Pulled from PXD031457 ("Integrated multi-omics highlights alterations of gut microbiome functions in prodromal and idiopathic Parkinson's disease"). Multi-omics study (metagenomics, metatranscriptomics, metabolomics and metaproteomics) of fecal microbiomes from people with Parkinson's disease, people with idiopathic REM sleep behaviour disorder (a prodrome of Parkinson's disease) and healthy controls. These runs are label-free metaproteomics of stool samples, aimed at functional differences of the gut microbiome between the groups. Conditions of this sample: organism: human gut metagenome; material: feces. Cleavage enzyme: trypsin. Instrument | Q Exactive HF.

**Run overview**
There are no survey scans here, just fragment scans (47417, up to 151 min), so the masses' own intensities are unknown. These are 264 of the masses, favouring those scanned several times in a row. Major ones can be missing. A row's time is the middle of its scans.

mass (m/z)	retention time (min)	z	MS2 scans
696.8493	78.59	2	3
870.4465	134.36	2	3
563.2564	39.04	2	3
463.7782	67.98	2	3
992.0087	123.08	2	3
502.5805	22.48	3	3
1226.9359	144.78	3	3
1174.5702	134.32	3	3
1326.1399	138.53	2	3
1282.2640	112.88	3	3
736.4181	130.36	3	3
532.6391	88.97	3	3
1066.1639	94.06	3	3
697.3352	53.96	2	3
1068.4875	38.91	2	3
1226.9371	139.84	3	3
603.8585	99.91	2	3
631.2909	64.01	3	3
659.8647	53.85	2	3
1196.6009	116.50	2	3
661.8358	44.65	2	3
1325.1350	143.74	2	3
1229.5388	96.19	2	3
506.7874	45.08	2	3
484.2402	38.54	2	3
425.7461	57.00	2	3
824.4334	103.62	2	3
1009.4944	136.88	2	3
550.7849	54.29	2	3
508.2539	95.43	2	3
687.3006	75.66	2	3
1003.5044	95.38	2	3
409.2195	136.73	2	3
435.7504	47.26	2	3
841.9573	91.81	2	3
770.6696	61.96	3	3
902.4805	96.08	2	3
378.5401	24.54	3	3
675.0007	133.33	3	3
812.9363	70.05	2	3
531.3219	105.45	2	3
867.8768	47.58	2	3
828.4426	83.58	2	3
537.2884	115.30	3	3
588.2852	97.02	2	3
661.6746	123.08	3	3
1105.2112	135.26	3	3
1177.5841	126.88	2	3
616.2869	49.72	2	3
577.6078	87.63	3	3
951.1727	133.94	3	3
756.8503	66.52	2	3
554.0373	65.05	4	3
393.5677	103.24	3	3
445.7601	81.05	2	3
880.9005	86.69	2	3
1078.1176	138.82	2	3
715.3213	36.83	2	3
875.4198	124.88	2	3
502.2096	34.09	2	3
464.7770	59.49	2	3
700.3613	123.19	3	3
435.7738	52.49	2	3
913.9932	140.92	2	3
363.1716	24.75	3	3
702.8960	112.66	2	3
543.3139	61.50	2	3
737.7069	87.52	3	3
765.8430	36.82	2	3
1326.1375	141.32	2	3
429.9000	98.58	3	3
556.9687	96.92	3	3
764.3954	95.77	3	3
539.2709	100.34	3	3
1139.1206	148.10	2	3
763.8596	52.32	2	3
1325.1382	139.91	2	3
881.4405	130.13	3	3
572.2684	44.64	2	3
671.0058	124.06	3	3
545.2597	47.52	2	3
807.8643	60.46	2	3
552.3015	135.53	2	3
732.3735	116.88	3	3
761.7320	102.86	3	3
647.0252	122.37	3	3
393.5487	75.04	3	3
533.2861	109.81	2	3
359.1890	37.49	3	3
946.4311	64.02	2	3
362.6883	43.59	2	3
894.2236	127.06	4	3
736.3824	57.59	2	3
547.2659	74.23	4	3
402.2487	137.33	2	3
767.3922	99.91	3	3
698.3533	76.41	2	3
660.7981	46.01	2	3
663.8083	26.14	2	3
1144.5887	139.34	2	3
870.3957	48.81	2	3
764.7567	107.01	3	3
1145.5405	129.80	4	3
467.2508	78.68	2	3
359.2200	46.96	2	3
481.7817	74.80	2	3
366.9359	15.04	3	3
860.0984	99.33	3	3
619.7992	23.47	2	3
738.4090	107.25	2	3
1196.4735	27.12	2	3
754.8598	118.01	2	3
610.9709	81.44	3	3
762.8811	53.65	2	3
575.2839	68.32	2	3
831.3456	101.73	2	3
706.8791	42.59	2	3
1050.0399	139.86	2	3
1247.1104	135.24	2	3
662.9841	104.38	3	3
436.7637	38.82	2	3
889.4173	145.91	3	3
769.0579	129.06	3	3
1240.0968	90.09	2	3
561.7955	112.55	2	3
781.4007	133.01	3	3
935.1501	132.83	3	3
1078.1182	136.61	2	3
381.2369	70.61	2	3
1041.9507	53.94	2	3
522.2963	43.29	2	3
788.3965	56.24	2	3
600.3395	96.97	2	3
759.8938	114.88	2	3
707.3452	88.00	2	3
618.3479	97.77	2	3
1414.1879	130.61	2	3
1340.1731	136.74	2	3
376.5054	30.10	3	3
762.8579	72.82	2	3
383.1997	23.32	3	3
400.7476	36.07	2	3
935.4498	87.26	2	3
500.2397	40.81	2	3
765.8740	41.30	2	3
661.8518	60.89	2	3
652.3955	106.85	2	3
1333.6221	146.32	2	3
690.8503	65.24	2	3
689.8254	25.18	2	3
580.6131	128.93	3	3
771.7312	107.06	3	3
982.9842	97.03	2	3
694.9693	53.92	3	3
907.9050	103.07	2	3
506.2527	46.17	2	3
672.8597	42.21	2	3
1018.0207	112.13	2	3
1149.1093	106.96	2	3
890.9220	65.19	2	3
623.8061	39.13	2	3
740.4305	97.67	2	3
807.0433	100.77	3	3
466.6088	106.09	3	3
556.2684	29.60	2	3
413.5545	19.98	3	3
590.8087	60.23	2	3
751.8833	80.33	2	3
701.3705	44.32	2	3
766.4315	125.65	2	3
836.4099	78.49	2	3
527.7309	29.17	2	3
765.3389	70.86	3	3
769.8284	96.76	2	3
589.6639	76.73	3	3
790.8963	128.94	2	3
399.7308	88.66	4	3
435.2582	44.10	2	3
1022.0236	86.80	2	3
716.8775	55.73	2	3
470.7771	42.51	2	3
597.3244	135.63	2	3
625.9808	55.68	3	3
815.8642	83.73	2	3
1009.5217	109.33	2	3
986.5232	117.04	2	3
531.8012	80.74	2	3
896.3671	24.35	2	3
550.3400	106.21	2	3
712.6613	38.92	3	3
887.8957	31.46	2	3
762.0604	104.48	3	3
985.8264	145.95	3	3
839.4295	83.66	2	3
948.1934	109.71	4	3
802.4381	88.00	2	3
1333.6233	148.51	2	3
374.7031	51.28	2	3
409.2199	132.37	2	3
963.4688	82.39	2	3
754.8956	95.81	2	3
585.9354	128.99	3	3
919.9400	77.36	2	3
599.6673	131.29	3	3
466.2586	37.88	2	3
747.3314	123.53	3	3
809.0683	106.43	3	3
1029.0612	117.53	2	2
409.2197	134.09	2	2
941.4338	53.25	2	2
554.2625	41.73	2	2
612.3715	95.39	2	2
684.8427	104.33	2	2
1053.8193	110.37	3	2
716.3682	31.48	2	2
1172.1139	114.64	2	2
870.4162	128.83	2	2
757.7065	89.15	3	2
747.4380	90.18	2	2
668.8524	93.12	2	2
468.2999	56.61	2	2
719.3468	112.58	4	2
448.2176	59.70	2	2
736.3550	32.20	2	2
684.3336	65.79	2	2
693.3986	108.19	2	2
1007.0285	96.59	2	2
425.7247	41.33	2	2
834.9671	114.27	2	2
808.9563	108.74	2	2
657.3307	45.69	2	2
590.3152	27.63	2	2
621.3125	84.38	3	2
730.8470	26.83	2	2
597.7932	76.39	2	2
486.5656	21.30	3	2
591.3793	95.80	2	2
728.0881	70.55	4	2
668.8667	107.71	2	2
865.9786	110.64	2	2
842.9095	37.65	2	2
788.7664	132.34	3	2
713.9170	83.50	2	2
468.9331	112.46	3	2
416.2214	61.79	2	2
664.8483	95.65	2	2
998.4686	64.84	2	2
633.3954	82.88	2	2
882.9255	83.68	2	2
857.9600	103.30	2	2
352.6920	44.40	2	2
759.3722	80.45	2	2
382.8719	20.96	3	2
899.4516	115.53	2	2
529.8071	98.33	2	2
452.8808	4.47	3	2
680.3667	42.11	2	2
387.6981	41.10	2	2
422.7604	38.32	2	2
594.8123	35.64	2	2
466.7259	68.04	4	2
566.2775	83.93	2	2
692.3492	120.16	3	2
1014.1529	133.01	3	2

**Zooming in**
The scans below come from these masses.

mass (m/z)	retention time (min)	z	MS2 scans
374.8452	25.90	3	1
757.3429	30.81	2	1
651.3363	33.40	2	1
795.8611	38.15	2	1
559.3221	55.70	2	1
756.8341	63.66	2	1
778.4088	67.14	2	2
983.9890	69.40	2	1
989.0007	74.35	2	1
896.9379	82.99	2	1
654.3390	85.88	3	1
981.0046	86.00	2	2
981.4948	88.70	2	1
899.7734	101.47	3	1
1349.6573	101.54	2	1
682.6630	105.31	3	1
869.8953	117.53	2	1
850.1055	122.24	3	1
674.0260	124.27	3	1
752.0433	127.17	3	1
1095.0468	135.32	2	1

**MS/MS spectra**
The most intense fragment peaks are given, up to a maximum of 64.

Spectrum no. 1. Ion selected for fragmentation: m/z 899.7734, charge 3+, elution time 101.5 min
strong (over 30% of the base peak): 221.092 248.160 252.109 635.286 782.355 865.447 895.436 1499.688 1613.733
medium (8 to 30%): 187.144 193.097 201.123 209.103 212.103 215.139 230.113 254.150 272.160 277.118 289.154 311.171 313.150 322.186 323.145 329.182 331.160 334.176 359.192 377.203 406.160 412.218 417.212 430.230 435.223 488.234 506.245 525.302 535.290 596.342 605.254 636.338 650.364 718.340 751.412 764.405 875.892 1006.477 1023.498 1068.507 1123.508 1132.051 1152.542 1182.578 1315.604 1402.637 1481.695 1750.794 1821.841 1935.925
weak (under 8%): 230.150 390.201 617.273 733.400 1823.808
Matched peaks: 248.160 [y2] | 377.203 [y3] | 506.245 [y4] | 635.286 [y5] | 782.355 [y6] | 895.436 [y7] | 1023.498 [y8] | 1152.542 [y9] | 1315.604 [y10] | 1402.637 [y11] | 1499.688 [y12] | 1613.733 [y13] | 1750.794 [y14] | 875.892 [y14^2] | 1821.841 [y15] | 1132.051 [y20^2] | 1182.578 [y21^2] | 221.092 [b2] | 334.176 [b3] | 435.223 [b4] | 230.150 [y2-18] | 359.192 [y3-18] | 488.234 [y4-18] | 617.273 [y5-18] | 1006.477 [y8-17] | 417.212 [b4-18] | 193.097 [a2] | 187.144 [int. IT-28] | 201.123 [int. TV] | 209.103 [int. AH] | 212.103 [int. NP] | 215.139 [int. IT] | 230.113 [int. TGA] | 252.109 [int. HN] | 254.150 [int. GIT-18] | 272.160 [int. GIT] | 277.118 [int. FE] | 322.186 [int. IAH] | 323.145 [int. AHN] | 329.182 [int. GITG] | 331.160 [int. TGAT] | 390.201 [int. LFE] | 406.160 [int. FEE] | 605.254 [int. PSYEQ] | 718.340 [int. PSYEQL]
Call: YGITGATVIAHNPSYEQLFEEETK (confidence 99%)

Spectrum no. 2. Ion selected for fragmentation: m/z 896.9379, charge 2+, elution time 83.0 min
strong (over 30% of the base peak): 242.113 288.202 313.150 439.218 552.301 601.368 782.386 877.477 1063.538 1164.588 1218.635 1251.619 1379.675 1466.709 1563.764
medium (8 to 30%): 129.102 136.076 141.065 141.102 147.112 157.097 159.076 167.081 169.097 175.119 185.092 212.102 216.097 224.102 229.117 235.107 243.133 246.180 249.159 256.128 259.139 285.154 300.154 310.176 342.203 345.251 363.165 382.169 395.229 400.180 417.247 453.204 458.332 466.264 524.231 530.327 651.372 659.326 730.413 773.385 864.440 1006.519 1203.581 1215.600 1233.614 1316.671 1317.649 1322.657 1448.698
Matched peaks: 175.119 [y1] | 288.202 [y2] | 417.247 [y3] | 530.327 [y4] | 601.368 [y5] | 730.413 [y6] | 877.477 [y7] | 1006.519 [y8] | 1063.538 [y9] | 1164.588 [y10] | 1251.619 [y11] | 1322.657 [y12] | 1379.675 [y13] | 1466.709 [y14] | 1563.764 [y15] | 782.386 [y15^2] | 159.076 [b2] | 1233.614 [y11-18] | 1448.698 [y14-18] | 773.385 [y15-18^2] | 141.065 [b2-18] | 212.102 [b3-18] | 453.204 [b6-18] | 141.102 [int. AP-28] | 157.097 [int. PS-28] | 167.081 [int. PS-18] | 169.097 [int. AP] | 185.092 [int. PS] | 216.097 [int. SGA] | 224.102 [int. PSG-18] | 242.113 [int. PSG] | 243.133 [int. LE] | 256.128 [int. APS] | 313.150 [int. APSG] | 400.180 [int. PSGAS]
Call: GTAPSGASTGEFEALELR (confidence 99%)

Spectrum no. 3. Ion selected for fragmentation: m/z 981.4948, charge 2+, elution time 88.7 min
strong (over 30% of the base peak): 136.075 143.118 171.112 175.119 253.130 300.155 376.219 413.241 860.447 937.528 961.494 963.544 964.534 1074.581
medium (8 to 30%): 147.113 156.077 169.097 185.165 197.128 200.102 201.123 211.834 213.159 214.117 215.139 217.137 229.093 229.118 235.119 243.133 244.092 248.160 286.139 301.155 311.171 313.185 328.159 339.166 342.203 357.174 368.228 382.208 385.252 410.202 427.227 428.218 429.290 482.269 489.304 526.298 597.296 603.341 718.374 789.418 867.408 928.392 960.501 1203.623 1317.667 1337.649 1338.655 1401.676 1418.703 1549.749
Matched peaks: 147.113 [y1] | 248.160 [y2] | 376.219 [y4] | 489.304 [y5] | 603.341 [y6] | 718.374 [y7] | 789.418 [y8] | 860.447 [y9] | 961.494 [y10] | 1074.581 [y11] | 1203.623 [y12] | 1317.667 [y13] | 1418.703 [y14] | 1549.749 [y15] | 171.112 [b2] | 300.155 [b3] | 413.241 [b4] | 1401.676 [y14-17] | 143.118 [a2] | 197.128 [int. LT-18] | 201.123 [int. VE-28] | 215.139 [int. LT] | 229.118 [int. VE] | 243.133 [int. EL] | 244.092 [int. NE] | 339.166 [int. NEL-18] | 342.203 [int. VEL] | 357.174 [int. NEL]
Call: AVELMTNELTAAN(+0.98)NIGATK (confidence 90%); alternatively AVELMTNELTAANN(+0.98)IGATK (confidence 5%)

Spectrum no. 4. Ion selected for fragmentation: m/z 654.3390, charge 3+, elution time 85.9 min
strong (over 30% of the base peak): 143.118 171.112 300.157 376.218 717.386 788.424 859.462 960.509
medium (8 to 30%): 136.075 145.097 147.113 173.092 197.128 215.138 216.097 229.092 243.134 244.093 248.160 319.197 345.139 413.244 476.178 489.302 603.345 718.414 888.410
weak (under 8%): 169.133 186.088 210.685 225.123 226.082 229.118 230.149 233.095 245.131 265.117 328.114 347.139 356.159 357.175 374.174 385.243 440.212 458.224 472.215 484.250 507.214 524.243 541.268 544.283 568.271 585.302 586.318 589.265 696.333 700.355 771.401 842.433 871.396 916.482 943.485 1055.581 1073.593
Compared with scan 3, the neutral mass is about 0.98 Da lighter. Shared peaks include scan 3's b2, b3, y1, y2, y4, y5 and y6. Moved by the same mass: that scan's y7 to 717.386, y8 to 788.424, y9 to 859.462, y10 to 960.509, y11 to 1073.593.
Matched peaks: 147.113 [y1] | 248.160 [y2] | 319.197 [y3] | 376.218 [y4] | 489.302 [y5] | 603.345 [y6] | 717.386 [y7] | 788.424 [y8] | 859.462 [y9] | 960.509 [y10] | 1073.593 [y11] | 171.112 [b2] | 300.157 [b3] | 544.283 [b5] | 888.410 [b8] | 230.149 [y2-18] | 586.318 [y6-17] | 700.355 [y7-17] | 771.401 [y8-17] | 842.433 [y9-17] | 943.485 [y10-17] | 1055.581 [y11-18] | 143.118 [a2] | 145.097 [int. TA-28] | 173.092 [int. TA] | 186.088 [int. AN] | 197.128 [int. LT-18] | 215.138 [int. LT] | 216.097 [int. TN] | 225.123 [int. EL-18] | 226.082 [int. NE-18] | 229.092 [int. NN] | 229.118 [int. VE] | 233.095 [int. MT] | 243.134 [int. EL] | 244.093 [int. NE] | 245.131 [int. LM] | 345.139 [int. TNE] | 347.139 [int. MTN] | 357.175 [int. NEL] | 374.174 [int. ELM] | 458.224 [int. TNEL] | 476.178 [int. MTNE]
Call: AVELMTNELTAANNIGATK (confidence 99%)

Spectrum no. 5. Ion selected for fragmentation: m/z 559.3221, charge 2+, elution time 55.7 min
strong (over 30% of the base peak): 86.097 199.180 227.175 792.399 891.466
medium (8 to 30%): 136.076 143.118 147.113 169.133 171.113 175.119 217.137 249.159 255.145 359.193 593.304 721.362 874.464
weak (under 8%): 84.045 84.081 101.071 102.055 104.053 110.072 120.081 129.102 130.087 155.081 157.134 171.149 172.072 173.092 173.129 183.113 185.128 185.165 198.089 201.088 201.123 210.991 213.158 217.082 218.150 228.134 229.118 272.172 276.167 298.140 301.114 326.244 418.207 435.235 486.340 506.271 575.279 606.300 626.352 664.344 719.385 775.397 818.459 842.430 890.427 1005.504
Matched peaks: 175.119 [y1] | 272.172 [y2] | 435.235 [y3] | 506.271 [y4] | 593.304 [y5] | 664.344 [y6] | 721.362 [y7] | 792.399 [y8] | 891.466 [y9] | 227.175 [b2] | 326.244 [b3] | 255.145 [y2-17] | 418.207 [y3-17] | 199.180 [a2] | 143.118 [int. VA-28] | 171.113 [int. VA] | 185.165 [int. IV-28] | 213.158 [int. IV] | 228.134 [int. VAG] | 86.097 [immonium L/I] | 136.076 [immonium Y]
Call: LIVAGASAYPR (confidence 99%)

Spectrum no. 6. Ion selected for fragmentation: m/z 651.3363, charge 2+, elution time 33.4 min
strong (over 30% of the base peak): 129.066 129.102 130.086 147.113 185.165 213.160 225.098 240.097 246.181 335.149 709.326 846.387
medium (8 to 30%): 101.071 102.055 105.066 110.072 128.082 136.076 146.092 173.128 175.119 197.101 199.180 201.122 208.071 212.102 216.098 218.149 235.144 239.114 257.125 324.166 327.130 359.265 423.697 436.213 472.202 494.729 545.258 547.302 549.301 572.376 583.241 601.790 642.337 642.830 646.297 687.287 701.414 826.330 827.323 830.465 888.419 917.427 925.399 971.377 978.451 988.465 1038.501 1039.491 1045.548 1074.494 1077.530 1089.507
Matched peaks: 147.113 [y1] | 246.181 [y2] | 359.265 [y3] | 572.376 [y5] | 701.414 [y6] | 830.465 [y7] | 1045.548 [y9] | 257.125 [b2] | 129.102 [y1-18] | 130.086 [y1-17] | 239.114 [b2-18] | 240.097 [b2-17] | 327.130 [b3-17] | 583.241 [b5-18] | 826.330 [b7-18] | 827.323 [b7-17] | 925.399 [b8-18] | 101.071 [a1] | 642.337 [prec-18^2] | 642.830 [prec-17^2] | 472.202 [int. EENV] | 102.055 [immonium E]
Call: QQSQEENVIVK (confidence 99%)

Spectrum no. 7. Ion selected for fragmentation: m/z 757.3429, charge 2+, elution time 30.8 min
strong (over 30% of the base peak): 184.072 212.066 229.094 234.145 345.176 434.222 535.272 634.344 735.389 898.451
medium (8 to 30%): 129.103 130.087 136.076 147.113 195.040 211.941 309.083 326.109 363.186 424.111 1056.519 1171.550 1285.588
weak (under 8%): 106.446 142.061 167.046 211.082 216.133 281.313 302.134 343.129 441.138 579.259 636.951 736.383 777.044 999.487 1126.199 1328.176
Matched peaks: 147.113 [y1] | 234.145 [y2] | 363.186 [y3] | 434.222 [y4] | 535.272 [y5] | 634.344 [y6] | 735.389 [y7] | 898.451 [y8] | 999.487 [y9] | 1056.519 [y10] | 1171.550 [y11] | 1285.588 [y12] | 229.094 [b2] | 343.129 [b3] | 129.103 [y1-18] | 130.087 [y1-17] | 216.133 [y2-18] | 345.176 [y3-18] | 211.082 [b2-18] | 212.066 [b2-17] | 326.109 [b3-17] | 441.138 [b4-17] | 302.134 [int. TAE] | 136.076 [immonium Y]
Call: NNNDGTYTVTAESK (confidence 99%)

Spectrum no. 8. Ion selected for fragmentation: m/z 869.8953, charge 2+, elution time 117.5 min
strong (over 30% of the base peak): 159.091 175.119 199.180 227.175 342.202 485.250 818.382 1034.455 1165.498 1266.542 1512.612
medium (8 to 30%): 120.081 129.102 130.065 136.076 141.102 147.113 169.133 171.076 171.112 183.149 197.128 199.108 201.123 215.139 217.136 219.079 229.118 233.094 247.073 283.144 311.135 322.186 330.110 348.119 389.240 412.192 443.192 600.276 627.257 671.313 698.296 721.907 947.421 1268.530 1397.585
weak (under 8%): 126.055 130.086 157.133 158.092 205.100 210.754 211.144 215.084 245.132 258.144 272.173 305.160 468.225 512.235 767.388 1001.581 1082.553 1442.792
Matched peaks: 175.119 [y1] | 322.186 [y2] | 485.250 [y3] | 600.276 [y4] | 671.313 [y5] | 818.382 [y6] | 947.421 [y7] | 1034.455 [y8] | 1165.498 [y9] | 1266.542 [y10] | 1397.585 [y11] | 1512.612 [y12] | 227.175 [b2] | 342.202 [b3] | 158.092 [y1-17] | 305.160 [y2-17] | 468.225 [y3-17] | 199.180 [a2] | 201.123 [int. ID-28] | 205.100 [int. MT-28] | 215.084 [int. MT-18] | 219.079 [int. MS] | 229.118 [int. ID] | 233.094 [int. MT] | 247.073 [int. DM] | 330.110 [int. DMT-18] | 348.119 [int. DMT] | 120.081 [immonium F] | 136.076 [immonium Y]
Call: LIDMTMSEFADYFR (confidence 99%)

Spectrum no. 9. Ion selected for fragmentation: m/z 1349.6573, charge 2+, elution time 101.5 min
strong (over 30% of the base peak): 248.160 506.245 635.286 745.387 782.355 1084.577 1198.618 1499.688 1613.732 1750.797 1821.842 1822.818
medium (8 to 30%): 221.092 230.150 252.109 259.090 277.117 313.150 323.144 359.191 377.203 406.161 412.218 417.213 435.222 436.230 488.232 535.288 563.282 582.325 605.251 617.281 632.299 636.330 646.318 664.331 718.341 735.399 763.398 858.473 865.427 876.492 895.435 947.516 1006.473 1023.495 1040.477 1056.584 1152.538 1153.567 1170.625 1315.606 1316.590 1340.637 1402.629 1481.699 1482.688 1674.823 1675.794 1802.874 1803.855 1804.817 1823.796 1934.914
Matched peaks: 248.160 [y2] | 377.203 [y3] | 506.245 [y4] | 635.286 [y5] | 782.355 [y6] | 895.435 [y7] | 1023.495 [y8] | 1152.538 [y9] | 1315.606 [y10] | 1402.629 [y11] | 1499.688 [y12] | 1613.732 [y13] | 1750.797 [y14] | 1821.842 [y15] | 1934.914 [y16] | 221.092 [b2] | 435.222 [b4] | 563.282 [b6] | 664.331 [b7] | 763.398 [b8] | 876.492 [b9] | 947.516 [b10] | 1084.577 [b11] | 1198.618 [b12] | 1674.823 [b16] | 1802.874 [b17] | 230.150 [y2-18] | 359.191 [y3-18] | 488.232 [y4-18] | 617.281 [y5-18] | 1006.473 [y8-17] | 1804.817 [y15-17] | 417.213 [b4-18] | 646.318 [b7-18] | 745.387 [b8-18] | 858.473 [b9-18] | 535.288 [a6] | 636.330 [a7] | 735.399 [a8] | 1056.584 [a11] | 1170.625 [a12] | 1340.637 [prec-17^2] | 252.109 [int. HN] | 259.090 [int. EE] | 277.117 [int. FE] | 323.144 [int. AHN] | 406.161 [int. FEE] | 436.230 [int. IAHN] | 605.251 [int. PSYEQ] | 718.341 [int. PSYEQL]
Call: YGITGATVIAHNPSYEQLFEEETK picked at isotope +1 (confidence 99%)

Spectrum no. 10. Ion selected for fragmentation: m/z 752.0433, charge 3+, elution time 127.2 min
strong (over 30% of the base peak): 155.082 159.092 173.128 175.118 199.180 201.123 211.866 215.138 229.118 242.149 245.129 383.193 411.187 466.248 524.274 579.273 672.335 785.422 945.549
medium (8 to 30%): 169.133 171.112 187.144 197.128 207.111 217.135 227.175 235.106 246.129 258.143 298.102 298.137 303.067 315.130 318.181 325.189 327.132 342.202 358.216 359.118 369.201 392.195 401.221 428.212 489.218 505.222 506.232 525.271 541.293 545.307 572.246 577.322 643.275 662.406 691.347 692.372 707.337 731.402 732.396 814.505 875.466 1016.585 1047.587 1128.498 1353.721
Matched peaks: 572.246 [y4] | 643.275 [y5] | 1128.498 [y9] | 315.130 [b3] | 428.212 [b4] | 541.293 [b5] | 672.335 [b6] | 785.422 [b7] | 579.273 [y5-64] | 707.337 [y6-64] | 298.102 [b3-17] | 411.187 [b4-17] | 524.274 [b5-17]
Call: QADIIMILINDELQADM(+15.99)YK picked at isotope +1 (confidence 90%)

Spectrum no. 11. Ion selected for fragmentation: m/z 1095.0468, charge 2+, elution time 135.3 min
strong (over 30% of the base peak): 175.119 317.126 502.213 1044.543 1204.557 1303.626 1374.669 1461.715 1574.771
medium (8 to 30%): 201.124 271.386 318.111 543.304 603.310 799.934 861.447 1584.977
Matched peaks: 175.119 [y1] | 603.310 [y5] | 1044.543 [y10] | 1204.557 [y11] | 1303.626 [y12] | 1374.669 [y13] | 1461.715 [y14] | 1574.771 [y15] | 502.213 [b5] | 201.124 [int. LS] | 317.126 [int. VC(+57.02)G]
Call: DSVEAILSAVC(+57.02)GAIAEGLEER (confidence 90%)

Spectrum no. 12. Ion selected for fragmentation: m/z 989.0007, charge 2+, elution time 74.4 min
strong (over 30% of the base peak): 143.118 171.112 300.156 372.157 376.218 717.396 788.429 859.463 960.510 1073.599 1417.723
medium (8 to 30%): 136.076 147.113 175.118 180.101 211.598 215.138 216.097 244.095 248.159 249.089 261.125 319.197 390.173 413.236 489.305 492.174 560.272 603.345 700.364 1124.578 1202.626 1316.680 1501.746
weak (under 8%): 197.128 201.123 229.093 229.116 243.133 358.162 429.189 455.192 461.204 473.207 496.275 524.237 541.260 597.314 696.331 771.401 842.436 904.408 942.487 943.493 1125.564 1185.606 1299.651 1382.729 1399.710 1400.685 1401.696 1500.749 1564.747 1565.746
Against scan 4, the neutral mass is about 15.99 Da heavier. Shared peaks include that scan's y4, y5, y6, y7, y8, y9, y10 and y11. Moved by the same mass: scan 4's b5 to 560.272, b8 to 904.408.
Matched peaks: 147.113 [y1] | 248.159 [y2] | 319.197 [y3] | 376.218 [y4] | 489.305 [y5] | 603.345 [y6] | 717.396 [y7] | 788.429 [y8] | 859.463 [y9] | 960.510 [y10] | 1073.599 [y11] | 1202.626 [y12] | 1316.680 [y13] | 1417.723 [y14] | 1564.747 [y15] | 171.112 [b2] | 300.156 [b3] | 413.236 [b4] | 560.272 [b5] | 904.408 [b8] | 700.364 [y7-17] | 771.401 [y8-17] | 842.436 [y9-17] | 942.487 [y10-18] | 943.493 [y10-17] | 1185.606 [y12-17] | 1299.651 [y13-17] | 1399.710 [y14-18] | 1400.685 [y14-17] | 496.275 [b5-64] | 143.118 [a2] | 197.128 [int. LT-18] | 201.123 [int. VE-28] | 215.138 [int. LT] | 216.097 [int. TN] | 229.093 [int. NN] | 229.116 [int. VE] | 243.133 [int. EL] | 244.095 [int. NE] | 249.089 [int. M(+15.99)T] | 261.125 [int. LM(+15.99)] | 492.174 [int. M(+15.99)TNE] | 1401.696 [y14-17 iso1] | 1565.746 [y15 iso1]
Call: AVELM(+15.99)TNELTAANNIGATK (confidence 99%)

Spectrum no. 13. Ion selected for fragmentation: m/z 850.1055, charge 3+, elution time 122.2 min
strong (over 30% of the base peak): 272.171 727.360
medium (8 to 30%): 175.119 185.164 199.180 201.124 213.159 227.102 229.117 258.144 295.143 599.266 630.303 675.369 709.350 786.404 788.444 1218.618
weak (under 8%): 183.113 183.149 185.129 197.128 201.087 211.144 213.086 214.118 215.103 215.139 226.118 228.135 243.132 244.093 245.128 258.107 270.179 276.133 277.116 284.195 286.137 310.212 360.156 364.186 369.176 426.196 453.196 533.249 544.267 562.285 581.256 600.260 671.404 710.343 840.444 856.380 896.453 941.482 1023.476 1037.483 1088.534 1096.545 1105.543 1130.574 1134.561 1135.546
Matched peaks: 533.249 [y4] | 630.303 [y5] | 727.360 [y6] | 364.186 [y6^2] | 840.444 [y7] | 941.482 [y8] | 284.195 [b3] | 675.369 [b6] | 788.444 [b7] | 1218.618 [b11] | 258.144 [y2-17] | 709.350 [y6-18] | 710.343 [y6-17] | 199.180 [a2] | 183.113 [int. IS-18] | 183.149 [int. LP-28] | 197.128 [int. TL-18] | 201.124 [int. IS] | 211.144 [int. LP] | 215.139 [int. TL] | 227.102 [int. PE] | 229.117 [int. VE] | 258.107 [int. EQ] | 270.179 [int. IGV] | 277.116 [int. FE] | 286.137 [int. GVE] | 453.196 [int. PPEE] | 581.256 [int. PPEEQ]
Call: LIGVEYIISDDIFETLPPEEQK (confidence 90%)

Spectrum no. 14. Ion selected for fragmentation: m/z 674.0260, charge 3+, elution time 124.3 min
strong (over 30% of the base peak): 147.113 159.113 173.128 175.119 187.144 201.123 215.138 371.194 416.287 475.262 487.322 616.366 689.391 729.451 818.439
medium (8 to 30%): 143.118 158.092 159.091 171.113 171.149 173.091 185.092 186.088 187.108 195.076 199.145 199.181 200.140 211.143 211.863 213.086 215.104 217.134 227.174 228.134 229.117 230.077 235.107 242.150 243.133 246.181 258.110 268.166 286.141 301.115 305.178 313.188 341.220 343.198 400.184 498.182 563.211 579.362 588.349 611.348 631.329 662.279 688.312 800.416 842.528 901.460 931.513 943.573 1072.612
Matched peaks: 147.113 [y1] | 246.181 [y2] | 416.287 [y4] | 487.322 [y5] | 616.366 [y6] | 729.451 [y7] | 842.528 [y8] | 943.573 [y9] | 563.211 [b5] | 662.279 [b6] | 235.107 [a2] | 242.150 [int. AGI] | 258.110 [int. EAG] | 286.141 [int. DAV] | 301.115 [int. NDA] | 341.220 [int. AGIV] | 371.194 [int. IEAG] | 400.184 [int. NDAV]
Call: FDNDAVVSVETLIEAGIVK picked at isotope +1 (confidence 99%)

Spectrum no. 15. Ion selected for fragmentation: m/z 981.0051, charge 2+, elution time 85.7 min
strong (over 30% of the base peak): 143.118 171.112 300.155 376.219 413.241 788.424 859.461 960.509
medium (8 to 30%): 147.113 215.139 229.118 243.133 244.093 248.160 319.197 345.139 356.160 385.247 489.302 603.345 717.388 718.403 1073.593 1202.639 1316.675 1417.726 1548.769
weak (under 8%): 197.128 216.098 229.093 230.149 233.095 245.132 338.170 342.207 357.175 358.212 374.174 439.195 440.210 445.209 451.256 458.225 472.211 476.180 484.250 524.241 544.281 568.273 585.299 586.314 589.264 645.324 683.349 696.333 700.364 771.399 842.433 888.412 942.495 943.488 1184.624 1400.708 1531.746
The same neutral mass as scan 4, in a different charge state and at about the same time. The peaks in common include scan 4's y4, y5, y6, y7, y8, y9, y10 and y11.
Matched peaks: 147.113 [y1] | 248.160 [y2] | 319.197 [y3] | 376.219 [y4] | 489.302 [y5] | 603.345 [y6] | 717.388 [y7] | 788.424 [y8] | 859.461 [y9] | 960.509 [y10] | 1073.593 [y11] | 1202.639 [y12] | 1316.675 [y13] | 1417.726 [y14] | 1548.769 [y15] | 171.112 [b2] | 300.155 [b3] | 413.241 [b4] | 544.281 [b5] | 645.324 [b6] | 888.412 [b8] | 230.149 [y2-18] | 358.212 [y4-18] | 586.314 [y6-17] | 700.364 [y7-17] | 771.399 [y8-17] | 842.433 [y9-17] | 942.495 [y10-18] | 943.488 [y10-17] | 1184.624 [y12-18] | 1400.708 [y14-17] | 1531.746 [y15-17] | 143.118 [a2] | 385.247 [a4] | 197.128 [int. LT-18] | 215.139 [int. LT] | 216.098 [int. TN] | 229.093 [int. NN] | 229.118 [int. VE] | 233.095 [int. MT] | 243.133 [int. EL] | 244.093 [int. NE] | 245.132 [int. LM] | 345.139 [int. TNE] | 356.160 [int. ELM-18] | 357.175 [int. NEL] | 374.174 [int. ELM] | 458.225 [int. TNEL] | 476.180 [int. MTNE]
Call: AVELMTNELTAANNIGATK (confidence 99%)

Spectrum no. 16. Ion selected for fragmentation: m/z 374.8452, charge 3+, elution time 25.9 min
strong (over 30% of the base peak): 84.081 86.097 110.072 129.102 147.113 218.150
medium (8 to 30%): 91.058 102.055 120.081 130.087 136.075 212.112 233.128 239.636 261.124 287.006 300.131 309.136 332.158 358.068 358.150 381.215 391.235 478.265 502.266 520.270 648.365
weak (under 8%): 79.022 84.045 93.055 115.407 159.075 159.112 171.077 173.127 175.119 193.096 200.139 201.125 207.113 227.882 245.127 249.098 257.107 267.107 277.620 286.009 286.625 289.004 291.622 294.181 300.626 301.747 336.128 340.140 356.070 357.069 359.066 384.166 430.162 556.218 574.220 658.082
Matched peaks: 147.113 [y1] | 218.150 [y2] | 381.215 [y3] | 478.265 [y4] | 239.636 [y4^2] | 358.150 [b3] | 574.220 [b5] | 129.102 [y1-18] | 130.087 [y1-17] | 200.139 [y2-18] | 201.125 [y2-17] | 340.140 [b3-18] | 556.218 [b5-18] | 193.096 [a2] | 332.158 [int. APY] | 84.045 [immonium E-18] | 84.081 [immonium K-17] | 102.055 [immonium E] | 110.072 [immonium H] | 136.075 [immonium Y]
Call: GYHESAPYAK (confidence 95%)

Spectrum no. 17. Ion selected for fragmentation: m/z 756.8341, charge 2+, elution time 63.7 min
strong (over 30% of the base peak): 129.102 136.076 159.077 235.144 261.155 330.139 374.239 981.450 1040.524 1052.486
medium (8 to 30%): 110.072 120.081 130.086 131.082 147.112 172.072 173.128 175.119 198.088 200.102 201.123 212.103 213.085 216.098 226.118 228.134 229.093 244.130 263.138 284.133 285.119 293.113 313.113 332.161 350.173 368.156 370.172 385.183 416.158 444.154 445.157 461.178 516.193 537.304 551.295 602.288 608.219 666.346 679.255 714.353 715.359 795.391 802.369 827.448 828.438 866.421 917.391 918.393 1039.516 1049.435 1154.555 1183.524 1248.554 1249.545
Matched peaks: 147.112 [y1] | 261.155 [y2] | 374.239 [y3] | 537.304 [y4] | 666.346 [y5] | 795.391 [y6] | 866.421 [y7] | 981.450 [y8] | 1052.486 [y9] | 1183.524 [y10] | 159.077 [b2] | 216.098 [b3] | 330.139 [b4] | 461.178 [b5] | 129.102 [y1-18] | 130.086 [y1-17] | 244.130 [y2-17] | 198.088 [b3-18] | 313.113 [b4-17] | 444.154 [b5-17] | 131.082 [a2] | 172.072 [int. GN] | 228.134 [int. LN] | 229.093 [int. GGN] | 293.113 [int. EY] | 445.157 [int. DAEE] | 136.076 [immonium Y]
Call: TGGNMADAEEYLNK (confidence 99%)

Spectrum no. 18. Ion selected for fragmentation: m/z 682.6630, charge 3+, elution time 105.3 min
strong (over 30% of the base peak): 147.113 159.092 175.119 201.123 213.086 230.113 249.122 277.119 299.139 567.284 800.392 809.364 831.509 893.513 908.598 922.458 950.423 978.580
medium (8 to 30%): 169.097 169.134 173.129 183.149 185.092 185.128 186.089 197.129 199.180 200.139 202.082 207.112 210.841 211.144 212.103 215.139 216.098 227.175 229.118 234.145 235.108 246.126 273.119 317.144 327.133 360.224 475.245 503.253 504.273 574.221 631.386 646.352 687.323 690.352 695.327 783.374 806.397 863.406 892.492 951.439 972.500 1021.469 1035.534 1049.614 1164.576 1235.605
Matched peaks: 175.119 [y1] | 475.245 [y3] | 695.327 [y5] | 809.364 [y6] | 922.458 [y7] | 1035.534 [y8] | 1164.576 [y9] | 1235.605 [y10] | 277.119 [b2] | 783.374 [y13-18^2] | 249.122 [a2] | 273.119 [int. SNA]
Call: FEVSNAYAEILNGYHYR (confidence 85%); alternatively YTAPNTYAELLNGYHYR (confidence 15%)

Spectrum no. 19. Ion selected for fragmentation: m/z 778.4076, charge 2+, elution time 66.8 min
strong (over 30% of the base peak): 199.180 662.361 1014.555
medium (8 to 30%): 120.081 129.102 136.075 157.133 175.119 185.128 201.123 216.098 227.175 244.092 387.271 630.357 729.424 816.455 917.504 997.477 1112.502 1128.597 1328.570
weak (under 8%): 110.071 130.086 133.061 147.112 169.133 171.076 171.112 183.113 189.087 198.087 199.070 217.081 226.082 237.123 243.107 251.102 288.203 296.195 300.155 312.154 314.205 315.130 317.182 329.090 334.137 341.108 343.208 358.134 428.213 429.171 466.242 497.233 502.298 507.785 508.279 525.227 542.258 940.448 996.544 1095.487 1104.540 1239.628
Matched peaks: 175.119 [y1] | 288.203 [y2] | 387.271 [y3] | 502.298 [y4] | 630.357 [y5] | 729.424 [y6] | 816.455 [y7] | 917.504 [y8] | 1014.555 [y9] | 507.785 [y9^2] | 1128.597 [y10] | 185.128 [b2] | 300.155 [b3] | 428.213 [b4] | 542.258 [b5] | 996.544 [y9-18] | 1239.628 [y11-17] | 525.227 [b5-17] | 157.133 [a2] | 171.076 [int. TS-18] | 189.087 [int. TS] | 216.098 [int. DQ-28] | 243.107 [int. QN] | 244.092 [int. DQ] | 315.130 [int. ADQ] | 358.134 [int. DQN] | 429.171 [int. ADQN]
Call: IADQNPTSVQDVLR (confidence 99%)

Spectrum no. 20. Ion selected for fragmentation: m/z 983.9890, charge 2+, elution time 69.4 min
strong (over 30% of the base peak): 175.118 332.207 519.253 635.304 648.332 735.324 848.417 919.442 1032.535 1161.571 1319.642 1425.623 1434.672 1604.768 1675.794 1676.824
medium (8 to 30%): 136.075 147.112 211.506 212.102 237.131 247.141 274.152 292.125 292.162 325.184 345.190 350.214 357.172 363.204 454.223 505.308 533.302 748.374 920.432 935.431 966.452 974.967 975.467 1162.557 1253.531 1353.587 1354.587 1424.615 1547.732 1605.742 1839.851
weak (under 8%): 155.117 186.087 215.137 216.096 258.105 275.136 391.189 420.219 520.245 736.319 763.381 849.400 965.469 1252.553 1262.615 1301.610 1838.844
Matched peaks: 175.118 [y1] | 519.253 [y4] | 735.324 [y6] | 848.417 [y7] | 919.442 [y8] | 1032.535 [y9] | 1161.571 [y10] | 1262.615 [y11] | 1319.642 [y12] | 1434.672 [y13] | 1547.732 [y14] | 1604.768 [y15] | 1675.794 [y16] | 1838.844 [y17] | 292.162 [b2] | 363.204 [b3] | 420.219 [b4] | 533.302 [b5] | 648.332 [b6] | 935.431 [b9] | 1301.610 [y12-18] | 274.152 [b2-18] | 275.136 [b2-17] | 345.190 [b3-18] | 505.308 [a5] | 974.967 [prec-18^2] | 975.467 [prec-17^2] | 216.096 [int. SQ] | 258.105 [int. QE] | 292.125 [int. YAG] | 357.172 [int. AGLD] | 136.075 [immonium Y] | 1839.851 [y17 iso1]
Call: KYAGLDGTEIAISESQER (confidence 99%)

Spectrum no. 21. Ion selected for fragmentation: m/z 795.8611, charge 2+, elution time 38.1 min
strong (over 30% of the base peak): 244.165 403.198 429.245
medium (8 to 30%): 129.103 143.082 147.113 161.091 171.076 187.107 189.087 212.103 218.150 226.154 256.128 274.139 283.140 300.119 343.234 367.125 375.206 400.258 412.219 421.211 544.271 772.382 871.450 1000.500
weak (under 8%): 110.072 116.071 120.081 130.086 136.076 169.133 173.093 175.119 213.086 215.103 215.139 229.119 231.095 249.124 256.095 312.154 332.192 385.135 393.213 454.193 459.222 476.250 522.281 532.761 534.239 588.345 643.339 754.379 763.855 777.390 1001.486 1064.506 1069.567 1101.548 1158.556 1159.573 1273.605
Matched peaks: 147.113 [y1] | 218.150 [y2] | 332.192 [y3] | 429.245 [y4] | 544.271 [y5] | 643.339 [y6] | 772.382 [y7] | 871.450 [y8] | 1000.500 [y9] | 1101.548 [y10] | 1158.556 [y11] | 189.087 [b2] | 129.103 [y1-18] | 130.086 [y1-17] | 412.219 [y4-17] | 754.379 [y7-18] | 171.076 [b2-18] | 300.119 [b3-18] | 161.091 [a2] | 187.107 [int. VD-28] | 212.103 [int. PN] | 213.086 [int. DP] | 215.103 [int. VD] | 229.119 [int. EV] | 231.095 [int. TE] | 283.140 [int. PNA] | 312.154 [int. VDP]
Call: STEDGTEVEVDPNAK (confidence 99%)

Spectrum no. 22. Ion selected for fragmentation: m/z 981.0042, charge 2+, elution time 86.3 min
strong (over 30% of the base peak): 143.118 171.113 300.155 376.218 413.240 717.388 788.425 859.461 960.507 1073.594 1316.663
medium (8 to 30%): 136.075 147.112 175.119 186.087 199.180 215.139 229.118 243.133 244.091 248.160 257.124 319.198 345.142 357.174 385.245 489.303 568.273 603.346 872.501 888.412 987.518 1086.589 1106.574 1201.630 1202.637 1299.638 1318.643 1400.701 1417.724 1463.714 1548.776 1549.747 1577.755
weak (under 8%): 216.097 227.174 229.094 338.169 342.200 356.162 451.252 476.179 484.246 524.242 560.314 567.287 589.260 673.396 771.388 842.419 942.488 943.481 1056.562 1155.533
The same neutral mass as scan 4, at another charge and at about the same time. Recurring here: that scan's y4, y5, y6, y7, y8, y9, y10 and y11.
Matched peaks: 147.112 [y1] | 248.160 [y2] | 319.198 [y3] | 376.218 [y4] | 489.303 [y5] | 603.346 [y6] | 717.388 [y7] | 788.425 [y8] | 859.461 [y9] | 960.507 [y10] | 1073.594 [y11] | 1202.637 [y12] | 1417.724 [y14] | 1548.776 [y15] | 171.113 [b2] | 300.155 [b3] | 413.240 [b4] | 888.412 [b8] | 943.481 [y10-17] | 1056.562 [y11-17] | 1400.701 [y14-17] | 143.118 [a2] | 385.245 [a4] | 186.087 [int. AN] | 215.139 [int. LT] | 216.097 [int. TN] | 229.094 [int. NN] | 229.118 [int. VE] | 243.133 [int. EL] | 244.091 [int. NE] | 257.124 [int. AAN] | 342.200 [int. VEL] | 345.142 [int. TNE] | 357.174 [int. NEL] | 476.179 [int. MTNE]
Call: AVELMTNELTAANNIGATK (confidence 99%)

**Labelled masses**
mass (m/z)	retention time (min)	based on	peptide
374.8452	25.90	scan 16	GYHESAPYAK
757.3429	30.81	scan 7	NNNDGTYTVTAESK
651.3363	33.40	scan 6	QQSQEENVIVK
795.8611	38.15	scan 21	STEDGTEVEVDPNAK
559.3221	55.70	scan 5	LIVAGASAYPR
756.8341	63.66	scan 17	TGGNMADAEEYLNK
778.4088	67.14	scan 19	IADQNPTSVQDVLR
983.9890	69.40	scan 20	KYAGLDGTEIAISESQER
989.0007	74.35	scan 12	AVELM(+15.99)TNELTAANNIGATK
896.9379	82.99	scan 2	GTAPSGASTGEFEALELR
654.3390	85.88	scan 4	AVELMTNELTAANNIGATK
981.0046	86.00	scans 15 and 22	AVELMTNELTAANNIGATK
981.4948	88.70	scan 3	AVELMTNELTAAN(+0.98)NIGATK (site uncertain)
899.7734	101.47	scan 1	YGITGATVIAHNPSYEQLFEEETK
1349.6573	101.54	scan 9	YGITGATVIAHNPSYEQLFEEETK picked at isotope +1
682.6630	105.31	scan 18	FEVSNAYAEILNGYHYR
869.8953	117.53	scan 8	LIDMTMSEFADYFR
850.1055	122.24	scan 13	LIGVEYIISDDIFETLPPEEQK
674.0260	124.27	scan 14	FDNDAVVSVETLIEAGIVK picked at isotope +1
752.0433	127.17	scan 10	QADIIMILINDELQADM(+15.99)YK picked at isotope +1
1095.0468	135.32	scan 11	DSVEAILSAVC(+57.02)GAIAEGLEER